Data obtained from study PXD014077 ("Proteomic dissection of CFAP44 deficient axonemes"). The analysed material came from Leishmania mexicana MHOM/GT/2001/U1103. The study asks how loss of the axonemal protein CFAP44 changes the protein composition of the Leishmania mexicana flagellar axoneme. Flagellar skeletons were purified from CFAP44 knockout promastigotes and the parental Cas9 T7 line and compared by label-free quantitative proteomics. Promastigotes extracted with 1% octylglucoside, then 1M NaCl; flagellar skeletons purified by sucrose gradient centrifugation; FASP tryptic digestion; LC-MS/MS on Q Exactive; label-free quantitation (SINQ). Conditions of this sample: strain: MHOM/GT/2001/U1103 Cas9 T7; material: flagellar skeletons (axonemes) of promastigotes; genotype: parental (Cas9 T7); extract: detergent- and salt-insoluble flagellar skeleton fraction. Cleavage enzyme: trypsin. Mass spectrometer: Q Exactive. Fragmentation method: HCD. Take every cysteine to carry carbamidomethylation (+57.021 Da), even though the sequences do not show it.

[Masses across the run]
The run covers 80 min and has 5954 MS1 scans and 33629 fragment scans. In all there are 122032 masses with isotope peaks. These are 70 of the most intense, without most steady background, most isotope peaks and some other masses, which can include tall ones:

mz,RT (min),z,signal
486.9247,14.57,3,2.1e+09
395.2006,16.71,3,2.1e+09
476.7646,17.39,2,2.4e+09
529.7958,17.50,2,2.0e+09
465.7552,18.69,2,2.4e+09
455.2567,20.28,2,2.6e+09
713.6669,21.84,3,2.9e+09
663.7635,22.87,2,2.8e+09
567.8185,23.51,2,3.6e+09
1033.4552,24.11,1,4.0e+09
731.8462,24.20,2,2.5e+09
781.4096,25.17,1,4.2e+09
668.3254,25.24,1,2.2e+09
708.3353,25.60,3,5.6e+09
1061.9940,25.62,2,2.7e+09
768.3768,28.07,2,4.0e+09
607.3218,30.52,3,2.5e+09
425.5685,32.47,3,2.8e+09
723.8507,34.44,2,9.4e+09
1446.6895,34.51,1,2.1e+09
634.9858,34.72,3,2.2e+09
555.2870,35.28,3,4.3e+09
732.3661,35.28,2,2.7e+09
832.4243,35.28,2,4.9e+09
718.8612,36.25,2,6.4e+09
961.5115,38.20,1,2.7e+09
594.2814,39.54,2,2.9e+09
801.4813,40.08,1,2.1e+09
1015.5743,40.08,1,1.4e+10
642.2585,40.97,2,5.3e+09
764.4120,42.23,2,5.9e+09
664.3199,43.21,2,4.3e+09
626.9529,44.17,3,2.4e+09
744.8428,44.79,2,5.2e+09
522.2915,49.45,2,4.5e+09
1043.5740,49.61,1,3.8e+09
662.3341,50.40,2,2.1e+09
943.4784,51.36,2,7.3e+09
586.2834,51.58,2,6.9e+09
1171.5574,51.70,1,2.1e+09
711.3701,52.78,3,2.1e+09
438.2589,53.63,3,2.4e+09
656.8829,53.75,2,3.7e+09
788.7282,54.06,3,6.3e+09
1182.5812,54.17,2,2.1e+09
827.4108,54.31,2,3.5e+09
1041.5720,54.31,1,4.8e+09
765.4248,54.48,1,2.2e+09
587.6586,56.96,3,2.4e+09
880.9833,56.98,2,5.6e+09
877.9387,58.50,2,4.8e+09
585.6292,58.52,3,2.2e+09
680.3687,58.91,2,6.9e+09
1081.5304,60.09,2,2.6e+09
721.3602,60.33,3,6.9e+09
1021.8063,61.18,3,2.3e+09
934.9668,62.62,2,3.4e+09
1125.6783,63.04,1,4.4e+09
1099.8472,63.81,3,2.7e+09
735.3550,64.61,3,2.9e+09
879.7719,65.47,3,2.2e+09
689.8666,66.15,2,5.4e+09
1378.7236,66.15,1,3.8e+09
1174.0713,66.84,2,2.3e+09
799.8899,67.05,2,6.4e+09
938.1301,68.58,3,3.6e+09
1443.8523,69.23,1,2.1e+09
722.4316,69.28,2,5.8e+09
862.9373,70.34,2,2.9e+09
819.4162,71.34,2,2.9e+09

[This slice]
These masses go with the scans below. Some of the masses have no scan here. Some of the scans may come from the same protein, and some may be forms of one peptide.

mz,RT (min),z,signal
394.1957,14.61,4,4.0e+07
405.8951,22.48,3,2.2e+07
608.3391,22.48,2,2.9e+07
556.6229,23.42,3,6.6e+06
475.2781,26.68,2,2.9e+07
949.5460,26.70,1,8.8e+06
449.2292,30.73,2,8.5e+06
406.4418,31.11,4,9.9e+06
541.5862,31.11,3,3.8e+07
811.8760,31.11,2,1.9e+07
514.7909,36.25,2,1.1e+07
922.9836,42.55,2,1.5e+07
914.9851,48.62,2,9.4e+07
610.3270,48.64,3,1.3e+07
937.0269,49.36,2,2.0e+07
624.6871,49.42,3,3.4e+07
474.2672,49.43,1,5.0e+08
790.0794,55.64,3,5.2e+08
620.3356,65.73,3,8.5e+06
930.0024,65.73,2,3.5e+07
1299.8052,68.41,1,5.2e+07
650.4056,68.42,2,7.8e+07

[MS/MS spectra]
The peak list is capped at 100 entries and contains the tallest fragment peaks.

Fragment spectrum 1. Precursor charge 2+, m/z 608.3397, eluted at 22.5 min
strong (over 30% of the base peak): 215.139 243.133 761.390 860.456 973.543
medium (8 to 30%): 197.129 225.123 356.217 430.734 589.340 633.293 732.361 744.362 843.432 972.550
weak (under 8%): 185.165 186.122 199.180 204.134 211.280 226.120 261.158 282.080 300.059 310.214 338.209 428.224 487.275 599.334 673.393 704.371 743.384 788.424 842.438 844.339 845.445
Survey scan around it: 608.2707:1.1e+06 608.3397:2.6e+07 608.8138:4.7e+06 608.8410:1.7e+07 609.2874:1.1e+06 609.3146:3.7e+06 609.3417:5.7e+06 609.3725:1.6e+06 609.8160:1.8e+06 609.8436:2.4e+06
Interpreted peaks: {"186.122": "y2-H2O+", "204.134": "y2+", "215.139": "a2+", "225.123": "b2-H2O+", "243.133": "b2+", "338.209": "b3-H2O+", "356.217": "b3+", "428.224": "int(VGDR)", "430.734": "y8++", "487.275": "y9++", "589.340": "y5+", "599.334": "p-H2O++", "704.371": "y6+", "743.384": "y7-H2O+", "744.362": "y7-NH3+", "761.390": "y7+", "843.432": "y8-NH3+", "860.456": "y8+", "973.543": "y9+"}
Best hit: ELIVGDRQTGK
Confidence: high

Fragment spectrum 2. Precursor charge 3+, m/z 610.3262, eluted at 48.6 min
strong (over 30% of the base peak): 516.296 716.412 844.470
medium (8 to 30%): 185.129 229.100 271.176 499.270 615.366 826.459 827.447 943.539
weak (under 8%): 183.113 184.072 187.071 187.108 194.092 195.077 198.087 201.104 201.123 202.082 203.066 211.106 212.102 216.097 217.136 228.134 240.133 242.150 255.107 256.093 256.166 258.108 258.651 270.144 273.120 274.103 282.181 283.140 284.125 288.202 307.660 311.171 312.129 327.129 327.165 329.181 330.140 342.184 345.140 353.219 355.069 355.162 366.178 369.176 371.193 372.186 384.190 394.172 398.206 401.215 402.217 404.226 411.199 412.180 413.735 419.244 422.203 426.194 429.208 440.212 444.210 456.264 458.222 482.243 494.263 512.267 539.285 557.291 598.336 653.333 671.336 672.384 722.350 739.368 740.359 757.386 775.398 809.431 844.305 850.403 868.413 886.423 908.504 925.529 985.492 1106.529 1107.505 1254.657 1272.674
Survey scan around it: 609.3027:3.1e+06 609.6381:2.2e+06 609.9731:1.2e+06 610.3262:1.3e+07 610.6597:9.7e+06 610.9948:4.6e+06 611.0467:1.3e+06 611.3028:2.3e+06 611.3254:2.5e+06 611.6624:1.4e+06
Interpreted peaks: {"183.113": "int(TV-H2O)", "184.072": "int(GGS-H2O)", "185.129": "b2+", "187.071": "int(AD)", "187.108": "int(SV)", "198.087": "int(SQ-H2O)", "201.104": "int(PM-CO)", "201.123": "int(TV)", "202.082": "int(GGS)", "203.066": "int(DS)", "216.097": "int(SQ)", "228.134": "int(QV)", "229.100": "int(PM)", "255.107": "int(GSQ-H2O)", "256.093": "int(ADS-H2O)", "256.166": "b3+", "258.108": "int(AAD)", "258.651": "y4++", "271.176": "y2-NH3+", "273.120": "int(GSQ)", "274.103": "int(ADS)", "288.202": "y2+", "311.171": "int(VQT-H2O)", "329.181": "int(VQT)", "330.140": "int(GGSQ)", "342.184": "int(PMI)", "345.140": "int(AADS)", "371.193": "b4+", "372.186": "int(GSQV)", "402.217": "y3-NH3+", "413.735": "y7-H2O++", "419.244": "y3+", "440.212": "b5-H2O+", "458.222": "b5+", "499.270": "y4-NH3+", "516.296": "y4+", "539.285": "b6-H2O+", "557.291": "b6+", "598.336": "y5-NH3+", "615.366": "y5+", "671.336": "b8+", "716.412": "y6+", "740.359": "b9-H2O+", "826.459": "y7-H2O+", "827.447": "y7-NH3+", "844.470": "y7+", "868.413": "b10-H2O+", "886.423": "b10+", "925.529": "y8-H2O+", "943.539": "y8+", "985.492": "b11+", "1254.657": "y12-H2O+", "1272.674": "y12+"}
Best hit: LAADSVGGSQVQTVPMIR
Confidence: high

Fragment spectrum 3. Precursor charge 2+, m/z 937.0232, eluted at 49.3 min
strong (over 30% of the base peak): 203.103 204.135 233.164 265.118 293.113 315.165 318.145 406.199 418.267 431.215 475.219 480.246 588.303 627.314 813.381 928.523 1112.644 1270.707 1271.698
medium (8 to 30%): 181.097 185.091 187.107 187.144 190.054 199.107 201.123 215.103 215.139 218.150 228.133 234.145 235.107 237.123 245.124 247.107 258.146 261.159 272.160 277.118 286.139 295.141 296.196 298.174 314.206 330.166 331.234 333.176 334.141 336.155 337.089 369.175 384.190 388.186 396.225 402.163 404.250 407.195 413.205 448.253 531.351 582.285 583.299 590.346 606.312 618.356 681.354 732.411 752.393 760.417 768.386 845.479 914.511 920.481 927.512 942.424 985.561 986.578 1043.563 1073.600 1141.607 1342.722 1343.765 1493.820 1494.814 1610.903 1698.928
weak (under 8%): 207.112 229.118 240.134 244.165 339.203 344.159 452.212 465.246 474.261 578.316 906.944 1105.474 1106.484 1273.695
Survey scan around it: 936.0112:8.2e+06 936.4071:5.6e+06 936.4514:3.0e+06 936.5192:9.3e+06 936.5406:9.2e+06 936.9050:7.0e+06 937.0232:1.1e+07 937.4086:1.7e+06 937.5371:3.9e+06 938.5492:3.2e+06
Interpreted peaks: {"233.164": "a2+", "245.124": "y2-NH3+", "261.159": "b2+", "448.253": "y4+", "618.356": "y6+", "732.411": "a7+", "760.417": "b7+", "845.479": "y8+", "927.512": "p-H2O++", "1112.644": "y11+", "1141.607": "b11+", "1493.820": "b15-H2O+", "1494.814": "b15-NH3+", "1610.903": "b16+"}
Best hit: LFTGGQRPAVNIGLSVSR picked at isotope +1
Confidence: low

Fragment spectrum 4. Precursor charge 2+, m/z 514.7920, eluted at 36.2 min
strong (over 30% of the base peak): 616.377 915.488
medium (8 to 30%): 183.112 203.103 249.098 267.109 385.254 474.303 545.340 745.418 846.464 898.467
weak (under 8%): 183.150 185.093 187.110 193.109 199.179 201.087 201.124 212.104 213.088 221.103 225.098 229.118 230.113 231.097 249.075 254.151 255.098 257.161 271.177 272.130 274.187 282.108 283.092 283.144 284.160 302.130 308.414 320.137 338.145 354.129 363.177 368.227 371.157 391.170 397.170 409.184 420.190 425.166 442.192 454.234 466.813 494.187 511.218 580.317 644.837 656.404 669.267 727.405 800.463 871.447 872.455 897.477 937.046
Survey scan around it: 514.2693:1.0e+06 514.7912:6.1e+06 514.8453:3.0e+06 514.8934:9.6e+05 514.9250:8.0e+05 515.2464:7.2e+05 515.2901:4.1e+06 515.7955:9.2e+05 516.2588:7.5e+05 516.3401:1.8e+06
Interpreted peaks: no ion series assigned
Best hit: not identified

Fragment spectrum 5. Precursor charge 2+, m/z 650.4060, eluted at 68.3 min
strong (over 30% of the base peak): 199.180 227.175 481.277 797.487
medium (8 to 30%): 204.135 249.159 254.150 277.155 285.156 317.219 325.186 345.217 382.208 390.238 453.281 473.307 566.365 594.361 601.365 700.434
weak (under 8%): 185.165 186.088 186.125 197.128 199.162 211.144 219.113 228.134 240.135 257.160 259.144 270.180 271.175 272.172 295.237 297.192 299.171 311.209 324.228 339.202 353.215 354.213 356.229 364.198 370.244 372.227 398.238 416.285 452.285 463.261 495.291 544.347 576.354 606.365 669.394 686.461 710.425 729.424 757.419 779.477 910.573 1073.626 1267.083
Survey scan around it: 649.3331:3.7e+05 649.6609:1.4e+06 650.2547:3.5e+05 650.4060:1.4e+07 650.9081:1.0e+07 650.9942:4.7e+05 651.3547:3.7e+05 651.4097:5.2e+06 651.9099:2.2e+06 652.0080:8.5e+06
Interpreted peaks: {"186.088": "int(GAG)", "186.125": "y2-H2O+", "197.128": "int(PV)", "199.180": "a2+", "204.135": "y2+", "211.144": "int(IP)", "227.175": "b2+", "228.134": "int(VGA)", "249.159": "int(LY-CO)", "254.150": "int(PVG)", "270.180": "int(GVL)", "277.155": "int(LY)", "285.156": "int(VGAG)", "317.219": "y3+", "325.186": "int(PVGA)", "372.227": "b3-H2O+", "382.208": "int(PVGAG)", "390.238": "b3+", "416.285": "y4+", "473.307": "y5+", "481.277": "int(PVGAGV)", "544.347": "y6+", "601.365": "y7+", "700.434": "y8+", "797.487": "y9+", "910.573": "y10+", "1073.626": "y11+"}
Best hit: LLYIPVGAGVLGK
Confidence: high

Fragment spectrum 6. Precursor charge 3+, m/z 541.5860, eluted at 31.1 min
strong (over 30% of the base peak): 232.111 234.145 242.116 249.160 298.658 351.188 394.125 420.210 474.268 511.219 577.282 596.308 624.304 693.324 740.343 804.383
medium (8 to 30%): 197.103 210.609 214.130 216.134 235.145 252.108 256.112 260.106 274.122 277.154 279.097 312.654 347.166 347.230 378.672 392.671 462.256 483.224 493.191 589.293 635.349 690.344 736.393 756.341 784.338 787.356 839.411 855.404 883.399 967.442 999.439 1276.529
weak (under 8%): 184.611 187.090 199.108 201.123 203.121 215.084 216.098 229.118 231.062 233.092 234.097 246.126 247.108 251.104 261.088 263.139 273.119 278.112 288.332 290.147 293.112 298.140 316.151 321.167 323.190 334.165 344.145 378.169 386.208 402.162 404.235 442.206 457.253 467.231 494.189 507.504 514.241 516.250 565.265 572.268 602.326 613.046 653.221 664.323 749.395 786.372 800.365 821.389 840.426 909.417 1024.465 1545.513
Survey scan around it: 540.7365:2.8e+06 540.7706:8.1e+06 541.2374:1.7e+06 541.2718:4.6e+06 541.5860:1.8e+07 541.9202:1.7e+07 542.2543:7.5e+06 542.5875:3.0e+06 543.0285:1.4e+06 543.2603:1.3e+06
Interpreted peaks: {"197.103": "b2-NH3+", "214.130": "b2+", "216.134": "y2-H2O+", "234.145": "y2+", "247.108": "b4-H2O++", "256.112": "b4++", "298.140": "int(DLS-H2O)", "312.654": "b5++", "316.151": "int(DLS)", "323.190": "a3+", "334.165": "b3-NH3+", "344.145": "int(DDL)", "347.230": "y3+", "351.188": "b3+", "378.169": "int(VYD)", "392.671": "b6++", "394.125": "int(YDD)", "420.210": "y7++", "442.206": "b7++", "462.256": "y4+", "483.224": "a4+", "493.191": "int(VYDD)", "494.189": "b4-NH3+", "511.219": "b4+", "577.282": "y5+", "596.308": "a5+", "624.304": "b5+", "740.343": "y6+", "756.341": "a6+", "784.338": "b6+", "821.389": "y7-H2O+", "839.411": "y7+", "855.404": "a7+", "883.399": "b7+", "999.439": "y8+", "1276.529": "b10+"}
Best hit: GRHCLCVYDDLSK
Confidence: high
Probable second peptide in the scan: LYNTDALDR, charge 2, m/z 540.77; its peaks: b2+ 277.154, y2+ 290.147, y4+ 474.268, y5+ 589.293, y6+ 690.344, y7+ 804.383, y8+ 967.442

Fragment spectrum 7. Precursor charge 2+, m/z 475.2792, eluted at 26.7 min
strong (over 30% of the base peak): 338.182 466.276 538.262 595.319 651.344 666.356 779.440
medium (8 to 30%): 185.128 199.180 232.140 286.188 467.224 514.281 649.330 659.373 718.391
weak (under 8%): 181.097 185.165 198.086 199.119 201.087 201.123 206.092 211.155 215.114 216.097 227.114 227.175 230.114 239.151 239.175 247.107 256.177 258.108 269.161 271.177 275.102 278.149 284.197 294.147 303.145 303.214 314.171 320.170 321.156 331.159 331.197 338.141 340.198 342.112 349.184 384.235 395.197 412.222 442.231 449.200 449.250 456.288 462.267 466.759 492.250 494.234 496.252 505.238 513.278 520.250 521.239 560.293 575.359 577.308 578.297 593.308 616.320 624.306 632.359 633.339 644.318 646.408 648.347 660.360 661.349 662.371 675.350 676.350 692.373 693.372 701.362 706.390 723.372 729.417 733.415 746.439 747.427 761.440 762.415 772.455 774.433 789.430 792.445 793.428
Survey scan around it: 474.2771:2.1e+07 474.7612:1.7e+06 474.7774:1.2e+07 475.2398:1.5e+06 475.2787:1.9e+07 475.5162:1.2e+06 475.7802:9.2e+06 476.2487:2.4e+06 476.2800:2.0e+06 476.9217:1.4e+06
Interpreted peaks: {"185.128": "int(LA)", "199.180": "int(IL-CO)", "201.087": "int(AE)", "227.175": "int(IL)", "284.197": "b3+", "286.188": "y2-NH3+", "303.214": "y2+", "314.171": "int(LAE)", "320.170": "int(YR)", "449.250": "y3-NH3+", "466.276": "y3+", "466.759": "p-NH3++", "520.250": "int(AEYR)", "577.308": "y4-H2O+", "578.297": "y4-NH3+", "595.319": "y4+", "648.347": "y5-H2O+", "649.330": "y5-NH3+", "666.356": "y5+", "762.415": "y6-NH3+", "779.440": "y6+"}
Best hit: GILAEYRK
Confidence: high

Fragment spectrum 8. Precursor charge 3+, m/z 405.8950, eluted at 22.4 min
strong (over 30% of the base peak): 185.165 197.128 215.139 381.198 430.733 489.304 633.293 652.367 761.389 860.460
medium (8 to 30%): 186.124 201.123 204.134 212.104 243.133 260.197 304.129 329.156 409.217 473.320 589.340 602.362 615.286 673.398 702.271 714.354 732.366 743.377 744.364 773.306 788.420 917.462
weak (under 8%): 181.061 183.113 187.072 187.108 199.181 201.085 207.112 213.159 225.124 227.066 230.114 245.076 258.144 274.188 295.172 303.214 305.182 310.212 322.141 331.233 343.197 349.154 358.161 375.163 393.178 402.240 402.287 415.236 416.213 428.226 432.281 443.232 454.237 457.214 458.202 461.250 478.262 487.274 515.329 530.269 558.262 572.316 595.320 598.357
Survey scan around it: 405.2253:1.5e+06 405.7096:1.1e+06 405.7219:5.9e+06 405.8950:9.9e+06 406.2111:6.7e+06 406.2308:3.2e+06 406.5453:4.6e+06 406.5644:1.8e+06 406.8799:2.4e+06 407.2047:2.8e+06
The same neutral mass as scan 1, at another charge and at about the same time. The peaks in common include scan 1's b2+, y2+, y5+, y7+, y8+, y8++ and y9++.
Interpreted peaks: {"186.124": "y2-H2O+", "187.108": "y2-NH3+", "204.134": "y2+", "215.139": "a2+", "225.124": "b2-H2O+", "243.133": "b2+", "295.172": "y5++", "305.182": "y3+", "329.156": "int(GDR)", "381.198": "y7++", "416.213": "y4-NH3+", "428.226": "int(VGDR)", "430.733": "y8++", "457.214": "int(GDRQ)", "487.274": "y9++", "572.316": "y5-NH3+", "589.340": "y5+", "743.377": "y7-H2O+", "744.364": "y7-NH3+", "761.389": "y7+", "860.460": "y8+"}
Best hit: ELIVGDRQTGK
Confidence: high
Probable second peptide in the scan: ADLEDAEAVKR, charge 3, m/z 406.21; its peaks: b2+ 187.072, y2+ 303.214, y4+ 473.320, y5+ 602.362, y6+ 673.398, y7+ 788.420, y8+ 917.462

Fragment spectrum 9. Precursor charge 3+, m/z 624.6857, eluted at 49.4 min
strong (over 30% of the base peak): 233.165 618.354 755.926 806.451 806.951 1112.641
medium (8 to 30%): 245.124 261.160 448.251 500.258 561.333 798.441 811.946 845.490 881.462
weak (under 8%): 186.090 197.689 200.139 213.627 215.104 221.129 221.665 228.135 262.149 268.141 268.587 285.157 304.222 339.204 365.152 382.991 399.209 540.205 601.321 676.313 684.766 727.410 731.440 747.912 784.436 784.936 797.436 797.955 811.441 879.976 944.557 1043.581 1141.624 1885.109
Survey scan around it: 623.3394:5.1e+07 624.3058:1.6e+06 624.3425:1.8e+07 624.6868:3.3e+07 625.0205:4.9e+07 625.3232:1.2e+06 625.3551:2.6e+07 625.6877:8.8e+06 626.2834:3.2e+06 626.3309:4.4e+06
Interpreted peaks: {"200.139": "int(NI-CO)", "228.135": "int(NI)", "233.165": "a2+", "245.124": "y2-NH3+", "261.160": "b2+", "262.149": "y2+", "285.157": "int(AVN)", "399.209": "int(GGQR)", "448.251": "y4+", "561.333": "y5+", "601.321": "y6-NH3+", "618.354": "y6+", "727.410": "y14++", "731.440": "y7+", "747.912": "b15-NH3++", "755.926": "y15++", "797.436": "b16-NH3++", "806.451": "y16++", "806.951": "y16++ M+1", "845.490": "y8+", "879.976": "y17++", "944.557": "y9+", "1112.641": "y11+", "1141.624": "b11+"}
Best hit: LFTGGQRPAVNIGLSVSR
Confidence: high

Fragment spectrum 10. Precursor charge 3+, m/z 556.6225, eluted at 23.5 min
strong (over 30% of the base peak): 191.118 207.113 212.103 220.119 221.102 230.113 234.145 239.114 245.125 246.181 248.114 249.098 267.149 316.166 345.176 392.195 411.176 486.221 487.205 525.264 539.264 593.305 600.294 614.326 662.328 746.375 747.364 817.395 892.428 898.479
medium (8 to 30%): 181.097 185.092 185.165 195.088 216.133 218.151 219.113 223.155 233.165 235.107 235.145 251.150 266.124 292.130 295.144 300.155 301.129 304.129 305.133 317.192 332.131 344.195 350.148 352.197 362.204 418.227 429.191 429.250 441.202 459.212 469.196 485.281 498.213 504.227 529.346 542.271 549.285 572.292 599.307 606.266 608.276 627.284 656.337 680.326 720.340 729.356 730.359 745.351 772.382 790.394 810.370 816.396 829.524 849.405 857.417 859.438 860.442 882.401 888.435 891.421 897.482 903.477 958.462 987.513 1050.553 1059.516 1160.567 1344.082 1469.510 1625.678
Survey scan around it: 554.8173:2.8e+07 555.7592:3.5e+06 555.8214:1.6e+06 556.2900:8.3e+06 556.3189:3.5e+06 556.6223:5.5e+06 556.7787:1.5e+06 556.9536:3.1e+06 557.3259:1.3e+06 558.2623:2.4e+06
Interpreted peaks: {"216.133": "y2-H2O+", "234.145": "y2+", "248.114": "b2-H2O+", "249.098": "b2-NH3+", "266.124": "b2+", "300.155": "b5-H2O++", "344.195": "y3-H2O+", "345.176": "y3-NH3+", "350.148": "b3-NH3+", "352.197": "int(THL)", "362.204": "y3+", "429.191": "int(QHY)", "486.221": "b4-H2O+", "487.205": "b4-NH3+", "504.227": "b4+", "525.264": "y4+", "542.271": "int(LQHY)", "599.307": "b5-H2O+", "600.294": "b5-NH3+", "662.328": "y5+", "746.375": "b6-H2O+", "747.364": "b6-NH3+", "772.382": "y6-H2O+", "790.394": "y6+", "860.442": "b7-NH3+", "903.477": "y7+", "987.513": "b8-H2O+", "1050.553": "y8+"}
Best hit: QHTHLFLQHYQSK picked at isotope +1
Confidence: high

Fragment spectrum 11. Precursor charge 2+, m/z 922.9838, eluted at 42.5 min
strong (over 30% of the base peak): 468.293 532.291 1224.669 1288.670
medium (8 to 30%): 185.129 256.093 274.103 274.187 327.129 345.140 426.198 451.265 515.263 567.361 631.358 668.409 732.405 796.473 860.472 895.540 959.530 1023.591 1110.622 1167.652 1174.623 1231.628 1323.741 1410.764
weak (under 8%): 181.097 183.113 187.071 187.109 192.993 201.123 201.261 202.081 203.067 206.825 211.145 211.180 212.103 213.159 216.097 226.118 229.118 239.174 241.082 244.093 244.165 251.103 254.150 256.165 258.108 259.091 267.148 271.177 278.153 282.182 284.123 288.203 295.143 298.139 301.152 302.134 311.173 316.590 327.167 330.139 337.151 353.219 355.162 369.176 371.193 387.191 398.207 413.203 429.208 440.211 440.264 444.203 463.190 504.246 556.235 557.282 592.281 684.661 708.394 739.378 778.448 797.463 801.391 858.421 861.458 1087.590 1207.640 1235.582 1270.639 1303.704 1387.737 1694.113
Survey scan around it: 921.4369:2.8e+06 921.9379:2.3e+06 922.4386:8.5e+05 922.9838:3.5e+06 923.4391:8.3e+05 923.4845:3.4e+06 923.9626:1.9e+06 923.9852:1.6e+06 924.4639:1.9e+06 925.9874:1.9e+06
Compared with scan 2, the neutral mass is about 16.00 Da heavier. The peaks in common include scan 2's b2+, b3+, b4+ and y2+. Shifted by that mass: scan 2's y4+ to 532.291, y5+ to 631.358, y6+ to 732.405, y7+ to 860.472, y8+ to 959.530.
Interpreted peaks: {"185.129": "b2+", "202.081": "int(GGS)", "256.093": "int(ADS-H2O)", "256.165": "b3+", "258.108": "int(AAD)", "271.177": "y2-NH3+", "274.103": "int(ADS)", "284.123": "int(DSV-H2O)", "288.203": "y2+", "301.152": "int(SVGG)", "302.134": "int(DSV)", "330.139": "int(GGSQ)", "345.140": "int(AADS)", "371.193": "b4+", "440.211": "b5-H2O+", "468.293": "y4-CH4SO+", "515.263": "y4-NH3+", "532.291": "y4+", "567.361": "y5-CH4SO+", "631.358": "y5+", "668.409": "y6-CH4SO+", "732.405": "y6+", "860.472": "y7+", "895.540": "y8-CH4SO+", "959.530": "y8+", "1023.591": "y9-CH4SO+", "1087.590": "y9+", "1110.622": "y10-CH4SO+", "1167.652": "y11-CH4SO+", "1174.623": "y10+", "1224.669": "y12-CH4SO+", "1231.628": "y11+", "1270.639": "y12-H2O+", "1288.670": "y12+", "1323.741": "y13-CH4SO+", "1387.737": "y13+", "1410.764": "y14-CH4SO+"}
Best hit: LAADSVGGSQVQTVPM[Oxidation]IR
Confidence: high

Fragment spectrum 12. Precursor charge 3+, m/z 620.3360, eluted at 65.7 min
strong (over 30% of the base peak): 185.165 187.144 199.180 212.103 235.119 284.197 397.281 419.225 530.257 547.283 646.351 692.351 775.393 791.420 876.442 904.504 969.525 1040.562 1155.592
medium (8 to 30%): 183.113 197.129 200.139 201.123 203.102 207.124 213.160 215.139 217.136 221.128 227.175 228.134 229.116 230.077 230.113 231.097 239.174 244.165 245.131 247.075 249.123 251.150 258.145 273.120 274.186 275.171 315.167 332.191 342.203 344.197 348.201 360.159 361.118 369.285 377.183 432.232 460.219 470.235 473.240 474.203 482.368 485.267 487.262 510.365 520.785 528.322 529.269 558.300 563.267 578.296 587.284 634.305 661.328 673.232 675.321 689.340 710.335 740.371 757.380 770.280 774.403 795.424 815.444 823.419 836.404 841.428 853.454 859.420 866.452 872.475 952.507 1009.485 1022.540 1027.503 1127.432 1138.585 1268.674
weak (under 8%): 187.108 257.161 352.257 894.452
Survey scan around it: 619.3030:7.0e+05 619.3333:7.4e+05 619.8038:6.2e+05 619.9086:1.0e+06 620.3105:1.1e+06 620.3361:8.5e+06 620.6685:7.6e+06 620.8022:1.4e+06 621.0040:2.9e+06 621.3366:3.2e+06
Interpreted peaks: {"257.161": "y2-H2O+", "258.145": "y2-NH3+", "273.120": "int(QSG)", "275.171": "y2+", "284.197": "b3+", "315.167": "y3-NH3+", "332.191": "y3+", "360.159": "int(LMD)", "361.118": "int(MDN)", "369.285": "a4+", "397.281": "b4+", "419.225": "y4+", "473.240": "int(ILMD)", "474.203": "int(LMDN)", "482.368": "a5+", "510.365": "b5+", "529.269": "y5-H2O+", "530.257": "y5-NH3+", "547.283": "y5+", "646.351": "y6+", "675.321": "y12++", "757.380": "y7-H2O+", "775.393": "y7+", "853.454": "b8-NH3+", "859.420": "y8-NH3+", "876.442": "y8+"}
Best hit: IGIILMDNITEVQSGQK
Confidence: high

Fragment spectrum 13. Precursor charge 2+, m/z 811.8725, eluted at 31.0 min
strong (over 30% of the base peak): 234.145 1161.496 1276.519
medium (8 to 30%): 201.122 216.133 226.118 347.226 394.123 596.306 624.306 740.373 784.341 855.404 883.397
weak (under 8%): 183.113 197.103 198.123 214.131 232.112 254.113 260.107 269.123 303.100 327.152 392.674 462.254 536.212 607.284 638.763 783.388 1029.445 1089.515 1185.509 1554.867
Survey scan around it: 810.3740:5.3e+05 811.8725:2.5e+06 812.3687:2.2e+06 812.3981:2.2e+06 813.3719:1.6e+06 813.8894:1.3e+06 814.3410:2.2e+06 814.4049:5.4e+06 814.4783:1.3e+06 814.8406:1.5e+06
Same neutral mass as scan 6, at another charge and at about the same time. The peaks in common include scan 6's b5+, b6+, b6++, b7+, b10+, y2+, y3+ and y4+.
Interpreted peaks: {"183.113": "int(LS-H2O)", "197.103": "b2-NH3+", "201.122": "int(LS)", "214.131": "b2+", "216.133": "y2-H2O+", "232.112": "int(CV-CO)", "234.145": "y2+", "260.107": "int(CV)", "347.226": "y3+", "392.674": "b6++", "394.123": "int(YDD)", "462.254": "y4+", "596.306": "a5+", "607.284": "b5-NH3+", "624.306": "b5+", "638.763": "b10++", "784.341": "b6+", "855.404": "a7+", "883.397": "b7+", "1029.445": "b8-NH3+", "1161.496": "b9+", "1276.519": "b10+"}
Best hit: GRHCLCVYDDLSK
Confidence: high

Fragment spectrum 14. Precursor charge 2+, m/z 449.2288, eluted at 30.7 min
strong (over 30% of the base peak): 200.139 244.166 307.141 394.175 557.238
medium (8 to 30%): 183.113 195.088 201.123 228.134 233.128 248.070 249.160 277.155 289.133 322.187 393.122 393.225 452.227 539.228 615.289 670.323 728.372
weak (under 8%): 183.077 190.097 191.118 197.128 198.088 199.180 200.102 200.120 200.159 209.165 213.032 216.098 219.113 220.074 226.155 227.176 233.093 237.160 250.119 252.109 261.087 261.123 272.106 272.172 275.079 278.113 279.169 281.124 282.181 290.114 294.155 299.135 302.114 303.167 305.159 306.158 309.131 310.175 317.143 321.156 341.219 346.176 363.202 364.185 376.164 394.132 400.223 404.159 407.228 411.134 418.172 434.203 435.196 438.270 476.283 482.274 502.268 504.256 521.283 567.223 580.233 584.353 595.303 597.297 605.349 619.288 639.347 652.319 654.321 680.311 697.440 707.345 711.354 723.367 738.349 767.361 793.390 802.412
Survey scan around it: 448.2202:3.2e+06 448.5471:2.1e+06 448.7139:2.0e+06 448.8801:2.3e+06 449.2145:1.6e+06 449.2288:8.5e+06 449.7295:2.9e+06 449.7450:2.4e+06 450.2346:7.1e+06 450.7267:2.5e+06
Interpreted peaks: {"199.180": "int(LL-CO)", "200.139": "a2+", "220.074": "int(SC-CO)", "227.176": "int(LL)", "228.134": "b2+", "248.070": "int(SC)", "249.160": "int(LY-CO)", "277.155": "int(LY)", "289.133": "y2-H2O+", "290.114": "y2-NH3+", "307.141": "y2+", "341.219": "b3+", "346.176": "int(LYS-H2O)", "364.185": "int(LYS)", "376.164": "y3-H2O+", "393.122": "int(YSC-H2O)", "394.175": "y3+", "411.134": "int(YSC)", "539.228": "y4-H2O+", "557.238": "y4+", "670.323": "y5+"}
Best hit: NLLYSCK
Confidence: fairly high

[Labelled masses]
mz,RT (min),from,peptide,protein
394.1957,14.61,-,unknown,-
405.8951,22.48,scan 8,ELIVGDRQTGK,ATPase alpha subunit (E9AKF7)
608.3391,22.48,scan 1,ELIVGDRQTGK,ATPase alpha subunit (E9AKF7)
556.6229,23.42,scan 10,QHTHLFLQHYQSK picked at isotope +1,ATPase alpha subunit (E9AKF7)
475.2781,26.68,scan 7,GILAEYRK,ATPase alpha subunit (E9AKF7)
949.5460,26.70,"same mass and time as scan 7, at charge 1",GILAEYRK,ATPase alpha subunit (E9AKF7)
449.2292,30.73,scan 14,NLLYSCK,ATPase alpha subunit (E9AKF7)
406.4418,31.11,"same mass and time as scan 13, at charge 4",GRHCLCVYDDLSK,ATPase alpha subunit (E9AKF7)
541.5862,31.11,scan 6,GRHCLCVYDDLSK,ATPase alpha subunit (E9AKF7)
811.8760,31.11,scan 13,GRHCLCVYDDLSK,ATPase alpha subunit (E9AKF7)
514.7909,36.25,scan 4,unknown,-
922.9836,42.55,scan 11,LAADSVGGSQVQTVPM[Oxidation]IR,ATPase alpha subunit (E9AKF7)
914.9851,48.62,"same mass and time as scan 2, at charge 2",LAADSVGGSQVQTVPMIR,ATPase alpha subunit (E9AKF7)
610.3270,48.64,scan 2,LAADSVGGSQVQTVPMIR,ATPase alpha subunit (E9AKF7)
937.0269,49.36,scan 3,LFTGGQRPAVNIGLSVSR picked at isotope +1 (uncertain),"ATPase alpha subunit (E9AKF7), if the peptide is right"
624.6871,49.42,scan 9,LFTGGQRPAVNIGLSVSR,ATPase alpha subunit (E9AKF7)
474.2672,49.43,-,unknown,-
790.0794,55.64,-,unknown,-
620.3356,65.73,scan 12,IGIILMDNITEVQSGQK,ATPase alpha subunit (E9AKF7)
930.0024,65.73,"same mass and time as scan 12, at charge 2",IGIILMDNITEVQSGQK,ATPase alpha subunit (E9AKF7)
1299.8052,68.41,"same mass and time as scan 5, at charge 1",LLYIPVGAGVLGK,ATPase alpha subunit (E9AKF7)
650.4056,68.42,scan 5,LLYIPVGAGVLGK,ATPase alpha subunit (E9AKF7)

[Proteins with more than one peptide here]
- Scans 1, 2, 5, 6, 7, 8, 9, 10, 11, 12, 13 and 14: 9 peptides of ATPase alpha subunit (LMXM_05_0510, E9AKF7). These scans cover residues 186-202, 209-221, 287-297, 383-395, 478-495, 514-539, 633-645 and 660-666 of its 669 residues. Scan 3 may belong here too.